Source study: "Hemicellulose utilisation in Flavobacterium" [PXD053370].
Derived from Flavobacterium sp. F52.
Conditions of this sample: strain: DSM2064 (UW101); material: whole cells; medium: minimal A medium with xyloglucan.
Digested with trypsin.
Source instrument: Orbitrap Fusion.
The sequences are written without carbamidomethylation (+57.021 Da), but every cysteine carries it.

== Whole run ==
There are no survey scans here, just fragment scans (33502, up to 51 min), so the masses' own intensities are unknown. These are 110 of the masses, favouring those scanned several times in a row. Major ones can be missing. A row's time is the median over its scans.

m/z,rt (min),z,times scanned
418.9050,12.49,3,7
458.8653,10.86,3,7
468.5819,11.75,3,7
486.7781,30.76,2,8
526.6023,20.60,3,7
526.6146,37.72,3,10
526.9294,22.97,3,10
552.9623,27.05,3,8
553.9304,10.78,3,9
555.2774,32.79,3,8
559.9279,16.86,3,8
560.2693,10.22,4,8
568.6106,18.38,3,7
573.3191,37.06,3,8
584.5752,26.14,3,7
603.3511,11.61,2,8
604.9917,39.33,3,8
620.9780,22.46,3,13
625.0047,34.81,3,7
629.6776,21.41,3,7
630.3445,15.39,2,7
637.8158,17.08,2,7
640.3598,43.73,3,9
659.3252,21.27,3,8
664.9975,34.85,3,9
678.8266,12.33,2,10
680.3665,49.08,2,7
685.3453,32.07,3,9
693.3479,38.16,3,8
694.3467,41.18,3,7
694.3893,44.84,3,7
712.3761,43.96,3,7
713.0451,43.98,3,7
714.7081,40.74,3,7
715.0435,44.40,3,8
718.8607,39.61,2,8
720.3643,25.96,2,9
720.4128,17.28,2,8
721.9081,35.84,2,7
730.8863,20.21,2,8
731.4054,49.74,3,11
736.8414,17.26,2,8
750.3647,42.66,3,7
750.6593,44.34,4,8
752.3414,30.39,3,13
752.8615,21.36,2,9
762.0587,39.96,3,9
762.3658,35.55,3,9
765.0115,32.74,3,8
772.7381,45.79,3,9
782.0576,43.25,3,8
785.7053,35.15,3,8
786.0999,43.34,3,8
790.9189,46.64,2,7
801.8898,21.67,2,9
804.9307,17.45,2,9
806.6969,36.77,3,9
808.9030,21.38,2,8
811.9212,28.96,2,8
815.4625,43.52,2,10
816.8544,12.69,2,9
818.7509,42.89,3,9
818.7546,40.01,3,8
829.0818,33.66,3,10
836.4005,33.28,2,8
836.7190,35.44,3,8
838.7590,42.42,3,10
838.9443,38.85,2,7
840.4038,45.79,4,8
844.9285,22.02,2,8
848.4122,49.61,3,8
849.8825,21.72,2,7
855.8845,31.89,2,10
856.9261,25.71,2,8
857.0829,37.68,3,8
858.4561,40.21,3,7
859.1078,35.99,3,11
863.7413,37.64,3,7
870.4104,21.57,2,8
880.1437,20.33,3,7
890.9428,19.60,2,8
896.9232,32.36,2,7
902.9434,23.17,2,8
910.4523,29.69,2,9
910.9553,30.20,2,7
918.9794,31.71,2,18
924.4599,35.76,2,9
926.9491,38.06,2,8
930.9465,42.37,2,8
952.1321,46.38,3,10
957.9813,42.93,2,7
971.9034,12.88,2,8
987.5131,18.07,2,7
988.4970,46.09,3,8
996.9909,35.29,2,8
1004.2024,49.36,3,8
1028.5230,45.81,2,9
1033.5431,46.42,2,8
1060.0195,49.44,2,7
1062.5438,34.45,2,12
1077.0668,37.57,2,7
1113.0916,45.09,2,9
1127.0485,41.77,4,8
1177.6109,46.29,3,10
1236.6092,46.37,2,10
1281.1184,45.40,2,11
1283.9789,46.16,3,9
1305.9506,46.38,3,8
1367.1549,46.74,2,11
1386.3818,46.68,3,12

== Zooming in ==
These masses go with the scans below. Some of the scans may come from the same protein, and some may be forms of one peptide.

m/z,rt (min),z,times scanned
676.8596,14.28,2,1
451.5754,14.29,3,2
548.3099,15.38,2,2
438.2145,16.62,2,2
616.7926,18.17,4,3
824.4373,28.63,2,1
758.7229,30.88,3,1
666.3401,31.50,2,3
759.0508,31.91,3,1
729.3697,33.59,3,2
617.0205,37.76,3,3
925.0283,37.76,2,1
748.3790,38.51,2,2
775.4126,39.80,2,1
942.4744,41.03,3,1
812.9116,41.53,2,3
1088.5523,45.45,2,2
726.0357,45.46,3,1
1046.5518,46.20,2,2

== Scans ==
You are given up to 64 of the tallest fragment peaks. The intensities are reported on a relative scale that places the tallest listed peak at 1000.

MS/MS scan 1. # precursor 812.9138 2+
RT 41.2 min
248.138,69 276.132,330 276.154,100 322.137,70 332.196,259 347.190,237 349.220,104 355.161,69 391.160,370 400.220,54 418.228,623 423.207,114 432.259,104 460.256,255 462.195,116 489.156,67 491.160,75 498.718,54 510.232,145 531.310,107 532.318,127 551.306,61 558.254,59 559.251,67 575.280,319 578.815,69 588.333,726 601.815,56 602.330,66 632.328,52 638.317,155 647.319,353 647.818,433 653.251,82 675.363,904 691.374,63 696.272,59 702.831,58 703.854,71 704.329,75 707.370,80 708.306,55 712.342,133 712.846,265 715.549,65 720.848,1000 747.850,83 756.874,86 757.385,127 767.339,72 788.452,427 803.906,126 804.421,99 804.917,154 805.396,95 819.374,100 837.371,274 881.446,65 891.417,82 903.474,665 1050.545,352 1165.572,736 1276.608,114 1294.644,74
Proposed peptides: {"IAFQDFDLSGIAAEK": "firm"}
Fragment annotation: 248.14 internal FQ-CO; 276.13 internal FQ; 276.15 y2; 332.20 b3; 347.19 y3; 391.16 internal FQD; 400.22 y4-H2O; 418.23 y4; 432.26 a4; 460.26 b4; 462.20 internal AFQD; 531.31 y5; 558.25 b5-NH3; 575.28 b5; 588.33 y6; 638.32 y12-H2O^2+; 647.32 y12^2+; 647.82 y12^2+ iso1; 675.36 y7; 704.33 b6-H2O; 712.34 y13-NH3^2+; 720.85 y13^2+; 747.85 y14-NH3^2+; 788.45 y8; 803.91 precursor-H2O^2+; 819.37 b7-H2O; 837.37 b7; 903.47 y9; 1050.55 y10; 1165.57 y11; 1276.61 y12-NH3

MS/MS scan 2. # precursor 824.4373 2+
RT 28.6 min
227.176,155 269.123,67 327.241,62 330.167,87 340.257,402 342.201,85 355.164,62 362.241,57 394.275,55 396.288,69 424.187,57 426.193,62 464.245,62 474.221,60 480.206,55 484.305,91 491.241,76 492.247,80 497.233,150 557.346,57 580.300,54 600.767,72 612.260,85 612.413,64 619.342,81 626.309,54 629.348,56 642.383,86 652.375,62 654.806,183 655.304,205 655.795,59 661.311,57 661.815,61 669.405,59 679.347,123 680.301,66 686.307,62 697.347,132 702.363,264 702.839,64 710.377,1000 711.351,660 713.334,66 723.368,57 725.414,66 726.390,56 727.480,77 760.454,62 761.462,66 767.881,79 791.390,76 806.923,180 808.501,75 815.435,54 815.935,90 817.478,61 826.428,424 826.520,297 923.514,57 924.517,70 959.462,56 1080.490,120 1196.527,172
Proposed peptides: {"LILIDTGMGDKQSEK": "firm"}
Fragment annotation: 227.18 b2; 330.17 internal IDT; 340.26 b3; 342.20 internal LID; 474.22 y4-NH3; 491.24 y4; 619.34 y5; 654.81 y12^2+; 655.30 y12^2+ iso1; 702.84 y13-NH3^2+; 711.35 y13^2+; 767.88 y14^2+; 791.39 y7; 815.44 precursor-H2O^2+; 815.94 precursor-NH3^2+; 1080.49 y10

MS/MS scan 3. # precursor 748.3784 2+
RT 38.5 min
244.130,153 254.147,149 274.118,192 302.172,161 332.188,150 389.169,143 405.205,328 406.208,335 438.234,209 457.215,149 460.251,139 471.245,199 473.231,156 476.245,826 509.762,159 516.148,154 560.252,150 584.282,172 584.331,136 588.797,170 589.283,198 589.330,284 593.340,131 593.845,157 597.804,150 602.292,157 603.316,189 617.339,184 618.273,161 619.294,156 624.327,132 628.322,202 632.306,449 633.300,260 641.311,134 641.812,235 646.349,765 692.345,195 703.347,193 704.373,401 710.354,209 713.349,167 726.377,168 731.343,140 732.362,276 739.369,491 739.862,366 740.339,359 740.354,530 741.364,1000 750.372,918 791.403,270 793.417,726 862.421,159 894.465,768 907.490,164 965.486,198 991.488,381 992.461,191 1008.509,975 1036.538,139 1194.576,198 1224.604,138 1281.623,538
Proposed peptides: {"TISWNTFGIAGSNK": "firm"}
Fragment annotation: 244.13 y2-NH3; 274.12 internal SW; 302.17 b3; 405.21 y4; 476.25 y5; 584.28 b5-H2O; 588.80 y11-H2O^2+; 589.28 y11-NH3^2+; 589.33 y6; 597.80 y11^2+; 602.29 b5; 632.31 y12-H2O^2+; 641.31 y12^2+; 646.35 y7; 703.35 b6; 739.37 precursor-H2O^2+; 739.86 precursor-NH3^2+; 793.42 y8; 894.47 y9; 991.49 y10-NH3; 1008.51 y10; 1194.58 y11; 1281.62 y12

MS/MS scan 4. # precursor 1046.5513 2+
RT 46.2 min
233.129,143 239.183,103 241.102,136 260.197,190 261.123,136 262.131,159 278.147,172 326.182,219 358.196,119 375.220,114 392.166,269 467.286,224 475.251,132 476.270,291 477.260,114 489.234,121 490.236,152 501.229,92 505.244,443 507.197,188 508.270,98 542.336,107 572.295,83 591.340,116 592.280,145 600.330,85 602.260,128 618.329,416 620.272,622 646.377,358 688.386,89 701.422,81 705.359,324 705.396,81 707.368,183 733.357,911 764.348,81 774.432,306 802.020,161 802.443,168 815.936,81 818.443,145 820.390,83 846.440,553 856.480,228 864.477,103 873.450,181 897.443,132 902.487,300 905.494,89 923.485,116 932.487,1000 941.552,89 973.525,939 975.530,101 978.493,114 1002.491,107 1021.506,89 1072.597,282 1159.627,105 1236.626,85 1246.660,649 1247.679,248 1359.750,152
Proposed peptides: {"DIPYMLISSVAQQGLTDLK": "firm"}
Fragment annotation: 233.13 internal PY-CO; 260.20 y2; 261.12 internal PY; 358.20 y3-NH3; 375.22 y3; 476.27 y4; 489.23 b4; 505.24 internal IPYM; 592.28 a5; 602.26 b5-H2O; 618.33 internal PYMLI; 620.27 b5; 646.38 y6; 705.36 a6; 733.36 b6; 774.43 y7; 802.44 y15^2+; 818.44 a7; 846.44 b7; 902.49 y8; 923.49 y17-H2O^2+; 932.49 y17^2+; 973.53 y9; 1002.49 b9-H2O; 1072.60 y10; 1159.63 y11; 1246.66 y12; 1359.75 y13

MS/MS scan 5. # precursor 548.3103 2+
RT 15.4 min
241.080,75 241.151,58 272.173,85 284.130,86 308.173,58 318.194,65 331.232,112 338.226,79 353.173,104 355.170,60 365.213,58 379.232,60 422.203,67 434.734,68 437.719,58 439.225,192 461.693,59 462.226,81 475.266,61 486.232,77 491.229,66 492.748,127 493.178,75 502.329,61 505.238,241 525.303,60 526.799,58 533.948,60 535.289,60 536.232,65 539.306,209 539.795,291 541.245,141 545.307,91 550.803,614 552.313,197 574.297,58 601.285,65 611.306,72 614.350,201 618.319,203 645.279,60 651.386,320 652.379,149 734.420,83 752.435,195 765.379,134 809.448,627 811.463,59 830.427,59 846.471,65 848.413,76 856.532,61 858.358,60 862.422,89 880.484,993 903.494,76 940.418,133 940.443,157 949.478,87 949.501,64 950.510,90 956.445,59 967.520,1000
Proposed peptides: {"KSAGTVLTYR": "firm"}
Fragment annotation: 422.20 y3-NH3; 439.23 y3; 535.29 y4-NH3; 539.31 precursor-H2O^2+; 539.80 precursor-NH3^2+; 552.31 y4; 651.39 y5; 734.42 y6-H2O; 752.44 y6; 809.45 y7; 880.48 y8; 903.49 b9-H2O; 949.50 y9-H2O; 967.52 y9

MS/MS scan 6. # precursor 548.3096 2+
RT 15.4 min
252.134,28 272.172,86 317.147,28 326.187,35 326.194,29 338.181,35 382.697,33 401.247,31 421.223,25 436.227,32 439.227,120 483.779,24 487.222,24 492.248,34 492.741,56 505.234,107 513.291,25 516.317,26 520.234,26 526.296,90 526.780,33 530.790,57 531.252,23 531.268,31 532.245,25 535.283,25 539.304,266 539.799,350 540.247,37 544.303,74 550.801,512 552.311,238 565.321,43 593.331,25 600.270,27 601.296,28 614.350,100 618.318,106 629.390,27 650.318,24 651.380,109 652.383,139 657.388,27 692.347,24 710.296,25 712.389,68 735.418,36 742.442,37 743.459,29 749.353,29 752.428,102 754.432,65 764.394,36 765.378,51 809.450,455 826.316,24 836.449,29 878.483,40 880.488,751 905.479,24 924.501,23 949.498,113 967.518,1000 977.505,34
Same precursor as scan 5 and at about the same time. Shared peaks include that scan's y3, y4, y5, y6, y7, y8 and y9.
Proposed peptides: {"KSAGTVLTYR": "firm"}
Fragment annotation: 317.15 internal SAGT; 326.19 y5^2+; 338.18 y2; 421.22 y3-H2O; 439.23 y3; 526.30 b6-H2O; 535.28 y4-NH3; 539.30 precursor-H2O^2+; 539.80 precursor-NH3^2+; 544.30 b6; 552.31 y4; 651.38 y5; 657.39 b7; 752.43 y6; 809.45 y7; 880.49 y8; 949.50 y9-H2O; 967.52 y9

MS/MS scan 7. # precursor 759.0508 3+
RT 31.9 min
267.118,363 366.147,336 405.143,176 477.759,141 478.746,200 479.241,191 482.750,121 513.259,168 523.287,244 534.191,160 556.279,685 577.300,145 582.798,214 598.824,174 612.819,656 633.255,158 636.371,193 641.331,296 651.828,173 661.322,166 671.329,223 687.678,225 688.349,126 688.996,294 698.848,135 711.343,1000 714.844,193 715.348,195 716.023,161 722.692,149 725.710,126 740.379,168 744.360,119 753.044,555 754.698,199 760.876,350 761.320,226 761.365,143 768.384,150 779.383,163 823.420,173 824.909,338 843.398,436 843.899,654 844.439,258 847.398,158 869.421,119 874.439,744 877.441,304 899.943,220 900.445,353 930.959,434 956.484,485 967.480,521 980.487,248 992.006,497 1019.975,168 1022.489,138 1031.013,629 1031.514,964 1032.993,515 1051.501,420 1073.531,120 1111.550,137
Proposed peptides: {"ANKGPHYTLEIGN[+0.9840]DQIFQTK": "fair", "ANKGPHYTLEIGNDQ[+0.9840]IFQTK": "speculative"}
Too few site-determining ions to place the modification firmly.
Fragment annotation for the leading candidate: 482.75 b9-H2O^2+; 523.29 y4; 556.28 b10^2+; 582.80 y10^2+; 612.82 b11^2+; 636.37 y5; 641.33 b12^2+; 698.85 b13^2+; 740.38 a7; 753.04 precursor-H2O^3+; 768.38 b7; 869.42 b8; 1051.50 y9; 1111.55 b10

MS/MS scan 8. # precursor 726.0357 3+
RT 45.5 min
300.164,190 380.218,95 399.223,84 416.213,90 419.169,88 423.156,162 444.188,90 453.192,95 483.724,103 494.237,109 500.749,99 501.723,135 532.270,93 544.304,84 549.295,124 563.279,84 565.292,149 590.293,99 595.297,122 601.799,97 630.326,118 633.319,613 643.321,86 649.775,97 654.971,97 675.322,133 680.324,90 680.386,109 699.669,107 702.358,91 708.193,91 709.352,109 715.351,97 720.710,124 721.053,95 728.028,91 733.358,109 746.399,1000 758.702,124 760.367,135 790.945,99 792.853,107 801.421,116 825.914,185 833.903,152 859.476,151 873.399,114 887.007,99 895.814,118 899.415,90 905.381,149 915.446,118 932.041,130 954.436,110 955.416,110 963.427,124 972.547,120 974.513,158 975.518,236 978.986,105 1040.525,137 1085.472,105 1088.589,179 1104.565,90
Proposed peptides: {"TLSGSDQTDLAIDIITDIER": "good"}
Fragment annotation: 532.27 y4; 544.30 y9^2+; 633.32 y5; 746.40 y6; 859.48 y7; 905.38 b9; 974.51 y8

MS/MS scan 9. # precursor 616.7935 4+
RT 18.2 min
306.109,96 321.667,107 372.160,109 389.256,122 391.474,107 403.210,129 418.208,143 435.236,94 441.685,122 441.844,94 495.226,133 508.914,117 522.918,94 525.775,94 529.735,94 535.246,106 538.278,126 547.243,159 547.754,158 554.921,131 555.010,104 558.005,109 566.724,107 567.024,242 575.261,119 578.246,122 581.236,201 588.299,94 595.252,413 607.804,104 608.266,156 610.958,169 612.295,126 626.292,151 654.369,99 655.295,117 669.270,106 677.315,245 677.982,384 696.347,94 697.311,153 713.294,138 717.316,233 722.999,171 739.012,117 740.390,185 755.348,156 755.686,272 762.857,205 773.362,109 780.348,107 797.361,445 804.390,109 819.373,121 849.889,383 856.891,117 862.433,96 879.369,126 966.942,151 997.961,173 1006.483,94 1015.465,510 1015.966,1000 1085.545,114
Proposed peptides: {"SLPHPAYSSNTHVSDMSTYNKK": "firm"}
Fragment annotation: 389.26 y3; 403.21 internal PHPA; 418.21 b8-H2O^2+; 435.24 b4; 508.91 y13^3+; 612.30 precursor-H2O^4+; 677.32 y18^3+; 696.35 b13^2+; 697.31 y12-NH3^2+; 723.00 y19^3+; 740.39 y6; 755.35 y20^3+; 755.69 y20^3+ iso1; 762.86 y13^2+; 773.36 b21^3+; 797.36 b15^2+; 849.89 y15^2+; 966.94 y17^2+; 1015.47 y18^2+; 1015.97 y18^2+ iso1

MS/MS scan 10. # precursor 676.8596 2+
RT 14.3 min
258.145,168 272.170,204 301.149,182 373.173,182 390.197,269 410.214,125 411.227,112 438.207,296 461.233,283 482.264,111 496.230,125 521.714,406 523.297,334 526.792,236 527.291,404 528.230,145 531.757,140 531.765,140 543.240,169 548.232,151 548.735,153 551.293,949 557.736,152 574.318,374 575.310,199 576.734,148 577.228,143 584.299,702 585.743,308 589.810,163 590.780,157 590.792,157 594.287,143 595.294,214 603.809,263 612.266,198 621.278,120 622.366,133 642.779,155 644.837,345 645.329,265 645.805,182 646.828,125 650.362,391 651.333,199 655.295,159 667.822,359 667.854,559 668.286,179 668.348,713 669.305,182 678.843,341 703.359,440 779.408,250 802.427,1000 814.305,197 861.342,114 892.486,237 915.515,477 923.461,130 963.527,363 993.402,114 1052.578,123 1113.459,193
Proposed peptides: {"GKDHIVEIANEK": "firm"}
Fragment annotation: 258.15 y2-H2O; 301.15 b3; 373.17 y3-NH3; 390.20 y3; 410.21 a4; 438.21 b4; 461.23 y4; 482.26 b9^2+; 523.30 a5; 526.79 y9^2+; 551.29 b5; 574.32 y5; 584.30 y10^2+; 595.29 b11-NH3^2+; 603.81 b11^2+; 622.37 a6; 650.36 b6; 667.85 precursor-H2O^2+; 668.35 precursor-NH3^2+; 703.36 y6; 779.41 b7; 802.43 y7; 892.49 b8; 915.52 y8; 963.53 b9; 1052.58 y9

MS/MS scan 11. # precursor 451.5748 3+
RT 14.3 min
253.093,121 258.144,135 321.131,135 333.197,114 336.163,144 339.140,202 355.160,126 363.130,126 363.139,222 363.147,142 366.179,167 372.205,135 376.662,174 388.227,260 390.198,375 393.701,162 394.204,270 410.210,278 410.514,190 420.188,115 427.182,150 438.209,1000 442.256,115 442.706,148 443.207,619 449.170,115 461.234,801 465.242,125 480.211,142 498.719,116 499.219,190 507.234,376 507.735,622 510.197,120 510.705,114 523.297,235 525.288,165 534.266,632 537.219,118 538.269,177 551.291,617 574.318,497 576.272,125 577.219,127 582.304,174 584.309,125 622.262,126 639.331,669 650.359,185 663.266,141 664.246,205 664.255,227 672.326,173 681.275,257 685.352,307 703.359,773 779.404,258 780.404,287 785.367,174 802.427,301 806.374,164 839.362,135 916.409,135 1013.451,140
The same neutral mass as scan 10, in a different charge state and at about the same time. Recurring here: scan 10's b5, b6, b7, y3, y4, y5, y6 and y7.
Proposed peptides: {"GKDHIVEIANEK": "firm"}
Fragment annotation: 258.14 y2-H2O; 366.18 internal DHI; 390.20 y3; 438.21 b4; 461.23 y4; 465.24 internal DHIV; 523.30 a5; 534.27 b5-NH3; 551.29 b5; 574.32 y5; 650.36 b6; 685.35 y6-H2O; 703.36 y6; 779.40 b7; 802.43 y7

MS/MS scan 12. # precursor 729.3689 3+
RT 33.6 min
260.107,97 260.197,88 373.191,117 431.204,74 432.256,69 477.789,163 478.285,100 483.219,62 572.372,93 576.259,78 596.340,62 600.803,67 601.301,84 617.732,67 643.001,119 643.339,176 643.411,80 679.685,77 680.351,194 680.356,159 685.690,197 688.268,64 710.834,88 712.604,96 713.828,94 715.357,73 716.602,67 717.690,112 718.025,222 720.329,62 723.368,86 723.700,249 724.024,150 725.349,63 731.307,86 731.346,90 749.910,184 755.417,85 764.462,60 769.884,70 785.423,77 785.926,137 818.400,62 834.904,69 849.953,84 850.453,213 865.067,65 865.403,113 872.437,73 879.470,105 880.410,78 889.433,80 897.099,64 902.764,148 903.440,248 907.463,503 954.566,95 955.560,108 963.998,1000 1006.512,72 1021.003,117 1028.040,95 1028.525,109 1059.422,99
Proposed peptides: {"MQLDEAKDRLPELEEEIK": "firm"}
Fragment annotation: 260.11 b2; 260.20 y2; 373.19 b3; 600.80 b10^2+; 601.30 b10^2+ iso1; 643.00 y16^3+; 643.34 y16^3+ iso1; 685.69 y17^3+; 723.37 precursor-H2O^3+; 723.70 precursor-NH3^3+; 749.91 y12^2+; 785.42 y13^2+; 785.93 y13^2+ iso1; 834.90 b14^2+; 849.95 y14^2+; 872.44 y7-NH3; 907.46 y15^2+; 964.00 y16^2+; 1028.04 y17^2+

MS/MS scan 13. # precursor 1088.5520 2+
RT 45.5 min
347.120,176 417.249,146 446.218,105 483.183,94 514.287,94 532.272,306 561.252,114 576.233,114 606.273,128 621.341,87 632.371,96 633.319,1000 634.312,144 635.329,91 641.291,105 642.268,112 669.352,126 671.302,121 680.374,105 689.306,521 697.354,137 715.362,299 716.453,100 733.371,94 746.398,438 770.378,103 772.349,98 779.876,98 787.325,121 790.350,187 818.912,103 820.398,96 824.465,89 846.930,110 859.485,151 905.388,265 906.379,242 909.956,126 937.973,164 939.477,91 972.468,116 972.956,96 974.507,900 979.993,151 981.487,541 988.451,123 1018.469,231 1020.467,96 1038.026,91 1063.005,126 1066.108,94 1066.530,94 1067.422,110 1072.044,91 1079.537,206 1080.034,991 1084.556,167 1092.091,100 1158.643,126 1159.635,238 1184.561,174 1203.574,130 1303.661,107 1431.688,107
Same neutral mass as scan 8, in a different charge state and at about the same time. The peaks in common include that scan's b9, y4, y5, y6, y7 and y8.
Proposed peptides: {"TLSGSDQTDLAIDIITDIER": "firm"}
Fragment annotation: 347.12 internal SGSD; 417.25 y3; 446.22 b5; 532.27 y4; 561.25 b6; 633.32 y5; 671.30 b7-H2O; 689.31 b7; 746.40 y6; 772.35 b8-H2O; 790.35 b8; 859.49 y7; 905.39 b9; 937.97 y17^2+; 972.47 y18-H2O^2+; 972.96 y18-NH3^2+; 974.51 y8; 981.49 y18^2+; 1018.47 b10; 1038.03 y19^2+; 1079.54 precursor-H2O^2+; 1080.03 precursor-NH3^2+; 1158.64 y10; 1184.56 b12-H2O

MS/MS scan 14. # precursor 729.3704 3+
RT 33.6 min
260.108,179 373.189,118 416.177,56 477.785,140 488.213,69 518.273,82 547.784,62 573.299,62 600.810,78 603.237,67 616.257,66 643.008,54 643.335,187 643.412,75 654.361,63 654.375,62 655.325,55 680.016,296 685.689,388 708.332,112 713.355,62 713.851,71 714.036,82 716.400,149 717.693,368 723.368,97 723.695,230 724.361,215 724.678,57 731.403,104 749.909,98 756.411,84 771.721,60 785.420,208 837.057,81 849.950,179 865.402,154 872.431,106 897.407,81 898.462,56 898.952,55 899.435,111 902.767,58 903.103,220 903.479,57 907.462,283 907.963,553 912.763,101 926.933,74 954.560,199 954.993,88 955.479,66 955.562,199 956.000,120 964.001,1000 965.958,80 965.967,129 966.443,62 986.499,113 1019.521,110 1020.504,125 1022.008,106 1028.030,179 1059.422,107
Same precursor as scan 12 and at about the same time. Shared peaks include scan 12's b10^2+, y12^2+, y13^2+, y14^2+, y15^2+, y16^2+, y17^2+ and y17^3+.
Proposed peptides: {"MQLDEAKDRLPELEEEIK": "firm"}
Fragment annotation: 260.11 b2; 373.19 b3; 488.21 b4; 518.27 y4; 600.81 b10^2+; 685.69 y17^3+; 713.85 b12^2+; 723.37 precursor-H2O^3+; 723.70 precursor-NH3^3+; 749.91 y12^2+; 785.42 y13^2+; 849.95 y14^2+; 872.43 y7-NH3; 898.46 y15-H2O^2+; 898.95 y15-NH3^2+; 899.44 b15^2+; 907.46 y15^2+; 907.96 y15^2+ iso1; 954.99 y16-H2O^2+; 955.48 y16-NH3^2+; 964.00 y16^2+; 986.50 y8; 1019.52 y17-NH3^2+; 1020.50 b17^2+; 1028.03 y17^2+

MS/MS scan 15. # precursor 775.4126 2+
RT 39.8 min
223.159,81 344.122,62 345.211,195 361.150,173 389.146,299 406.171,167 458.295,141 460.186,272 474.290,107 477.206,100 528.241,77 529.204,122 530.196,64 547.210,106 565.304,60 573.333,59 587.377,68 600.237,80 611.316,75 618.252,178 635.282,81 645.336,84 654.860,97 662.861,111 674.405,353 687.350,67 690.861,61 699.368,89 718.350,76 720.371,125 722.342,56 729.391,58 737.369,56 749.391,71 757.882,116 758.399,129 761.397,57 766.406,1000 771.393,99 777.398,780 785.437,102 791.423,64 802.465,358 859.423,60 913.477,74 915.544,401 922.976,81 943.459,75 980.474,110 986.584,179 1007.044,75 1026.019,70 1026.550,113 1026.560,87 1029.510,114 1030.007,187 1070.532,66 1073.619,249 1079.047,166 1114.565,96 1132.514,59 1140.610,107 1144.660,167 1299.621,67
Proposed peptides: {"QNYASALQSLDIVK": "firm"}
Fragment annotation: 389.15 b3-NH3; 406.17 b3; 460.19 b4-NH3; 474.29 y4; 477.21 b4; 547.21 b5-NH3; 587.38 y5; 618.25 b6-NH3; 635.28 b6; 674.41 y6; 766.41 precursor-H2O^2+; 785.44 y7-NH3; 802.47 y7; 915.54 y8; 986.58 y9; 1073.62 y10; 1144.66 y11

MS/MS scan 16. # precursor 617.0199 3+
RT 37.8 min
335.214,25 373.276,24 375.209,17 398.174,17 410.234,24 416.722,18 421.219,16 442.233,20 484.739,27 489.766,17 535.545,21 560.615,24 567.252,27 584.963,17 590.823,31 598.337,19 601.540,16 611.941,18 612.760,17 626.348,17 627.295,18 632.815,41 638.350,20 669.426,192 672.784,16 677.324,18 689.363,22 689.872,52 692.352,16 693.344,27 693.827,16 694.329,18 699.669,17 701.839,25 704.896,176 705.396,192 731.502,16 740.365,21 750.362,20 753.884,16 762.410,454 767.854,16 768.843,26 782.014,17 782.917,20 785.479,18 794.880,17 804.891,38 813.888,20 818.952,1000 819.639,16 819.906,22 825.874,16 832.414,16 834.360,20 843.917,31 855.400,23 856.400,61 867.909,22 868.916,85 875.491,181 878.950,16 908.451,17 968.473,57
Proposed peptides: {"VLIDGRPSNIDPAQLLK": "good"}
Fragment annotation: 335.21 y6^2+; 373.28 y3; 410.23 internal PAQL; 590.82 b11^2+; 598.34 y11^2+; 669.43 y6; 704.90 y13^2+; 705.40 y13^2+ iso1; 762.41 y14^2+; 818.95 y15^2+; 875.49 y16^2+

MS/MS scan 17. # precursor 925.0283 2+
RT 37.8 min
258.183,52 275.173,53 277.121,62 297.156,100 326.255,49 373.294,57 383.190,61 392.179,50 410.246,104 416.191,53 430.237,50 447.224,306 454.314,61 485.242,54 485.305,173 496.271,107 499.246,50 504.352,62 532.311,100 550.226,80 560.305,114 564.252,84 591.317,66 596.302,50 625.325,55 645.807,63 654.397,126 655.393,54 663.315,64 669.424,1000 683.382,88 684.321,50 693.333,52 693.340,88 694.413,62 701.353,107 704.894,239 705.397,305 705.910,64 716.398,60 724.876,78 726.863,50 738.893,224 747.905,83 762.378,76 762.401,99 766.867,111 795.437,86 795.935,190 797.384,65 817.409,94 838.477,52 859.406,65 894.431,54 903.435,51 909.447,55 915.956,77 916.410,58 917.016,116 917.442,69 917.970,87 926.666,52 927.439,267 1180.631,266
Same neutral mass as scan 16, in a different charge state and at about the same time. Shared peaks include scan 16's y6, y13^2+ and y14^2+.
Proposed peptides: {"VLIDGRPSNIDPAQLLK": "good"}
Fragment annotation: 297.16 internal PAQ; 654.40 b6; 669.42 y6; 704.89 y13^2+; 705.40 y13^2+ iso1; 738.89 b14^2+; 762.40 y14^2+; 795.44 b15^2+; 838.48 b8; 1180.63 b11

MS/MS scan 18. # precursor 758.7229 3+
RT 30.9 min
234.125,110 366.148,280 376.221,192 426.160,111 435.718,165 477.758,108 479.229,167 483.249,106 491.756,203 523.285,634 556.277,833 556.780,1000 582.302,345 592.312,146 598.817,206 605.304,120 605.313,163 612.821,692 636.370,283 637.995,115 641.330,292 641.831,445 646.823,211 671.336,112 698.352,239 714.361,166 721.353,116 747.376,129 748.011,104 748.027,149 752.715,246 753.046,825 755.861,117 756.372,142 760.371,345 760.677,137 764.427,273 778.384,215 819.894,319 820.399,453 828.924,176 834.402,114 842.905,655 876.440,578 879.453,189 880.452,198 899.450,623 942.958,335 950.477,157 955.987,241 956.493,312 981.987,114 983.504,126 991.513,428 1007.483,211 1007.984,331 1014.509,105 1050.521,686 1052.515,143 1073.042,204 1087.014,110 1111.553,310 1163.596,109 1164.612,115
Proposed peptides: {"ANKGPHYTLEIGNDQIFQTK": "firm"}
Fragment annotation: 376.22 y3; 483.25 b9-NH3^2+; 491.76 b9^2+; 523.29 y4; 556.28 b10^2+; 556.78 b10^2+ iso1; 582.30 y10^2+; 605.31 b6; 612.82 b11^2+; 636.37 y5; 641.33 b12^2+; 641.83 b12^2+ iso1; 646.82 y11^2+; 698.35 b13^2+; 752.72 precursor-H2O^3+; 753.05 precursor-NH3^3+; 755.86 b14^2+; 764.43 y6; 819.89 b15^2+; 820.40 b15^2+ iso1; 876.44 b16^2+; 879.45 y7; 880.45 y7 iso1; 1050.52 y9; 1111.55 b10; 1163.60 y10
Further peaks fit a co-eluting peptide: MYALLEQSNERPPSAEEIAK, 3+, precursor 759.38. Ions: 366.15 b3; 479.23 b4; 592.31 b5; 721.35 b6

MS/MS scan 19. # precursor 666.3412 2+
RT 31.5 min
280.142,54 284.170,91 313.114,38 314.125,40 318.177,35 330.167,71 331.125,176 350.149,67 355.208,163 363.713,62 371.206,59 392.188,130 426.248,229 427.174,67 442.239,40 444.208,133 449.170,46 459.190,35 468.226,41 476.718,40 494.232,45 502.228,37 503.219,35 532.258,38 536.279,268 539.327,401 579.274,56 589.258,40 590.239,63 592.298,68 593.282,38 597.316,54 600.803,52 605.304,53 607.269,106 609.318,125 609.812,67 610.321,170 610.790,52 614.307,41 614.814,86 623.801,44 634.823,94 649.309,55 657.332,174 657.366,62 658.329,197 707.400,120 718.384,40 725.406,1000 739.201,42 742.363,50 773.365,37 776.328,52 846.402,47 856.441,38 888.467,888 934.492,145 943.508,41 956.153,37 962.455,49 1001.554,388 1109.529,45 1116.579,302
Proposed peptides: {"NTDLYWLAAHK": "firm"}
Fragment annotation: 284.17 y2; 313.11 b3-H2O; 330.17 internal TDL; 331.13 b3; 350.15 internal YW; 355.21 y3; 371.21 internal WLA; 426.25 y4; 427.17 b4-NH3; 444.21 b4; 539.33 y5; 579.27 a5; 589.26 b5-H2O; 590.24 b5-NH3; 593.28 b10^2+; 600.80 y10-NH3^2+; 607.27 b5; 609.32 y10^2+; 657.33 precursor-H2O^2+; 725.41 y6; 776.33 b6-NH3; 888.47 y7; 1001.55 y8; 1116.58 y9

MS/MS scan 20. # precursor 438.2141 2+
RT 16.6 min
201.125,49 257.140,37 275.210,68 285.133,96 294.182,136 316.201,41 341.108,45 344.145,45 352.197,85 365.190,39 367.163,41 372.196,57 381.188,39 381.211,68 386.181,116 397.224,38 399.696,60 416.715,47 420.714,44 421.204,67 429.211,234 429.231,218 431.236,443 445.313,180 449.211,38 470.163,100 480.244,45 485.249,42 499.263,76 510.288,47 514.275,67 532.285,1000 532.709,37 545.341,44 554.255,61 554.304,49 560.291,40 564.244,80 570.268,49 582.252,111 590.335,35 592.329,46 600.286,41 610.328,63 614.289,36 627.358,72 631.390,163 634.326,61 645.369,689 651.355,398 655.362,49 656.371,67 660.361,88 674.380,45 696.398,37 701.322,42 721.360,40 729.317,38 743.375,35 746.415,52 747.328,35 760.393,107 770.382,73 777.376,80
Proposed peptides: {"DDLTHFK": "firm"}
Fragment annotation: 257.14 internal HF-CO; 285.13 internal HF; 294.18 y2; 344.15 b3; 352.20 internal LTH; 372.20 y6-NH3^2+; 386.18 internal THF; 429.21 precursor-H2O^2+; 431.24 y3; 499.26 internal LTHF; 514.28 y4-H2O; 532.29 y4; 554.26 a5; 564.24 b5-H2O; 582.25 b5; 627.36 y5-H2O; 645.37 y5; 701.32 a6; 729.32 b6; 743.38 y6-NH3; 760.39 y6

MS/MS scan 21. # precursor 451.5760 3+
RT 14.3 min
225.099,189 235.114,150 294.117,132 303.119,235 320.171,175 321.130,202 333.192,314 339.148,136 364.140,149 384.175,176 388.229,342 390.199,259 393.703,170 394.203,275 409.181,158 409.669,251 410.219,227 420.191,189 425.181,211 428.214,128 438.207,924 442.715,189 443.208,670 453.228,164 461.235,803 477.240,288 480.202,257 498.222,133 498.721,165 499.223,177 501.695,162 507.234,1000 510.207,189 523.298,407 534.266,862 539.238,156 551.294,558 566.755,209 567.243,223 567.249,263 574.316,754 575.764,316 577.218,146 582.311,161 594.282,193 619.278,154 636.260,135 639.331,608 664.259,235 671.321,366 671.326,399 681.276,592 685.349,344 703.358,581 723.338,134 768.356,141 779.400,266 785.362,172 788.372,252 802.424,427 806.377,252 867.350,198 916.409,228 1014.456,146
The same neutral mass as scan 10, in a different charge state and at about the same time. Recurring here: that scan's b4, b5, b7, y3, y4, y5, y6 and y7.
Proposed peptides: {"GKDHIVEIANEK": "firm"}
Fragment annotation: 390.20 y3; 420.19 b4-H2O; 428.21 internal EIAN; 438.21 b4; 461.24 y4; 523.30 a5; 534.27 b5-NH3; 551.29 b5; 574.32 y5; 685.35 y6-H2O; 703.36 y6; 779.40 b7; 802.42 y7

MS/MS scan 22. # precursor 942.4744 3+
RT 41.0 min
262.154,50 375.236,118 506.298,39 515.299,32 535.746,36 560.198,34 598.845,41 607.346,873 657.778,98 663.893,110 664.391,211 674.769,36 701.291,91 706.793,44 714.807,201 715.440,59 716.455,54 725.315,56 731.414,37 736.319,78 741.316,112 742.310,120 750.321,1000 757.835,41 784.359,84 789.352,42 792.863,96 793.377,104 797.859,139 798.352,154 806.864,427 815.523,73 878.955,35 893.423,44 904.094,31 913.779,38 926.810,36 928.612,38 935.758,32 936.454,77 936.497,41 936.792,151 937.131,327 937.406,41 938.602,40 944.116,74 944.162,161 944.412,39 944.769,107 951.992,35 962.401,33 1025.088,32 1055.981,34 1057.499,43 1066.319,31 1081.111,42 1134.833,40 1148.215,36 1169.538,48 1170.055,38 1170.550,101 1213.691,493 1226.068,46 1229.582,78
Proposed peptides: {"VHN[+0.9840]GEASLNFDENALPSSQVNLILSR": "fair", "VHNGEASLN[+0.9840]FDENALPSSQVNLILSR": "speculative"}
Too few site-determining ions to place the modification firmly.
Fragment annotation for the leading candidate: 262.15 y2; 375.24 y3; 506.30 y9-H2O^2+; 515.30 y9^2+; 535.75 b10^2+; 598.85 y11-NH3^2+; 607.35 y11^2+; 657.78 b12^2+; 663.89 y12^2+; 714.81 b13^2+; 715.44 y6; 741.32 b14-H2O^2+; 750.32 b14^2+; 797.86 b15-H2O^2+; 798.35 b15-NH3^2+; 806.86 b15^2+; 936.45 precursor-H2O^3+; 936.79 precursor-NH3^3+; 937.13 precursor-NH3^3+ iso1; 951.99 y17^2+; 1055.98 b20^2+; 1169.54 b22^2+; 1213.69 y11

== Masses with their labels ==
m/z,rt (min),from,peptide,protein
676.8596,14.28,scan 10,GKDHIVEIANEK,-
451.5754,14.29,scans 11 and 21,GKDHIVEIANEK,-
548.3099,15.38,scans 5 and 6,KSAGTVLTYR,-
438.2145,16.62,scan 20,DDLTHFK,-
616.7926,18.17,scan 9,SLPHPAYSSNTHVSDMSTYNKK,-
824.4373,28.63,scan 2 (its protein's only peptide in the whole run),LILIDTGMGDKQSEK,ytnP (rests on one peptide)
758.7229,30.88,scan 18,ANKGPHYTLEIGNDQIFQTK,-
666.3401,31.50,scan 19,NTDLYWLAAHK,-
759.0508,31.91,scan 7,ANKGPHYTLEIGN[+0.9840]DQIFQTK (site uncertain),-
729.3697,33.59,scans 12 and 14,MQLDEAKDRLPELEEEIK,-
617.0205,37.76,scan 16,VLIDGRPSNIDPAQLLK,-
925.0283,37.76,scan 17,VLIDGRPSNIDPAQLLK,-
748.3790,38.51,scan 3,TISWNTFGIAGSNK,-
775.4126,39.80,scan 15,QNYASALQSLDIVK,-
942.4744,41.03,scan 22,VHN[+0.9840]GEASLNFDENALPSSQVNLILSR (uncertain),-
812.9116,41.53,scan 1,IAFQDFDLSGIAAEK,-
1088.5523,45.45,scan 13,TLSGSDQTDLAIDIITDIER,-
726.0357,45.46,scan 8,TLSGSDQTDLAIDIITDIER,-
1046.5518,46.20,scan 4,DIPYMLISSVAQQGLTDLK,-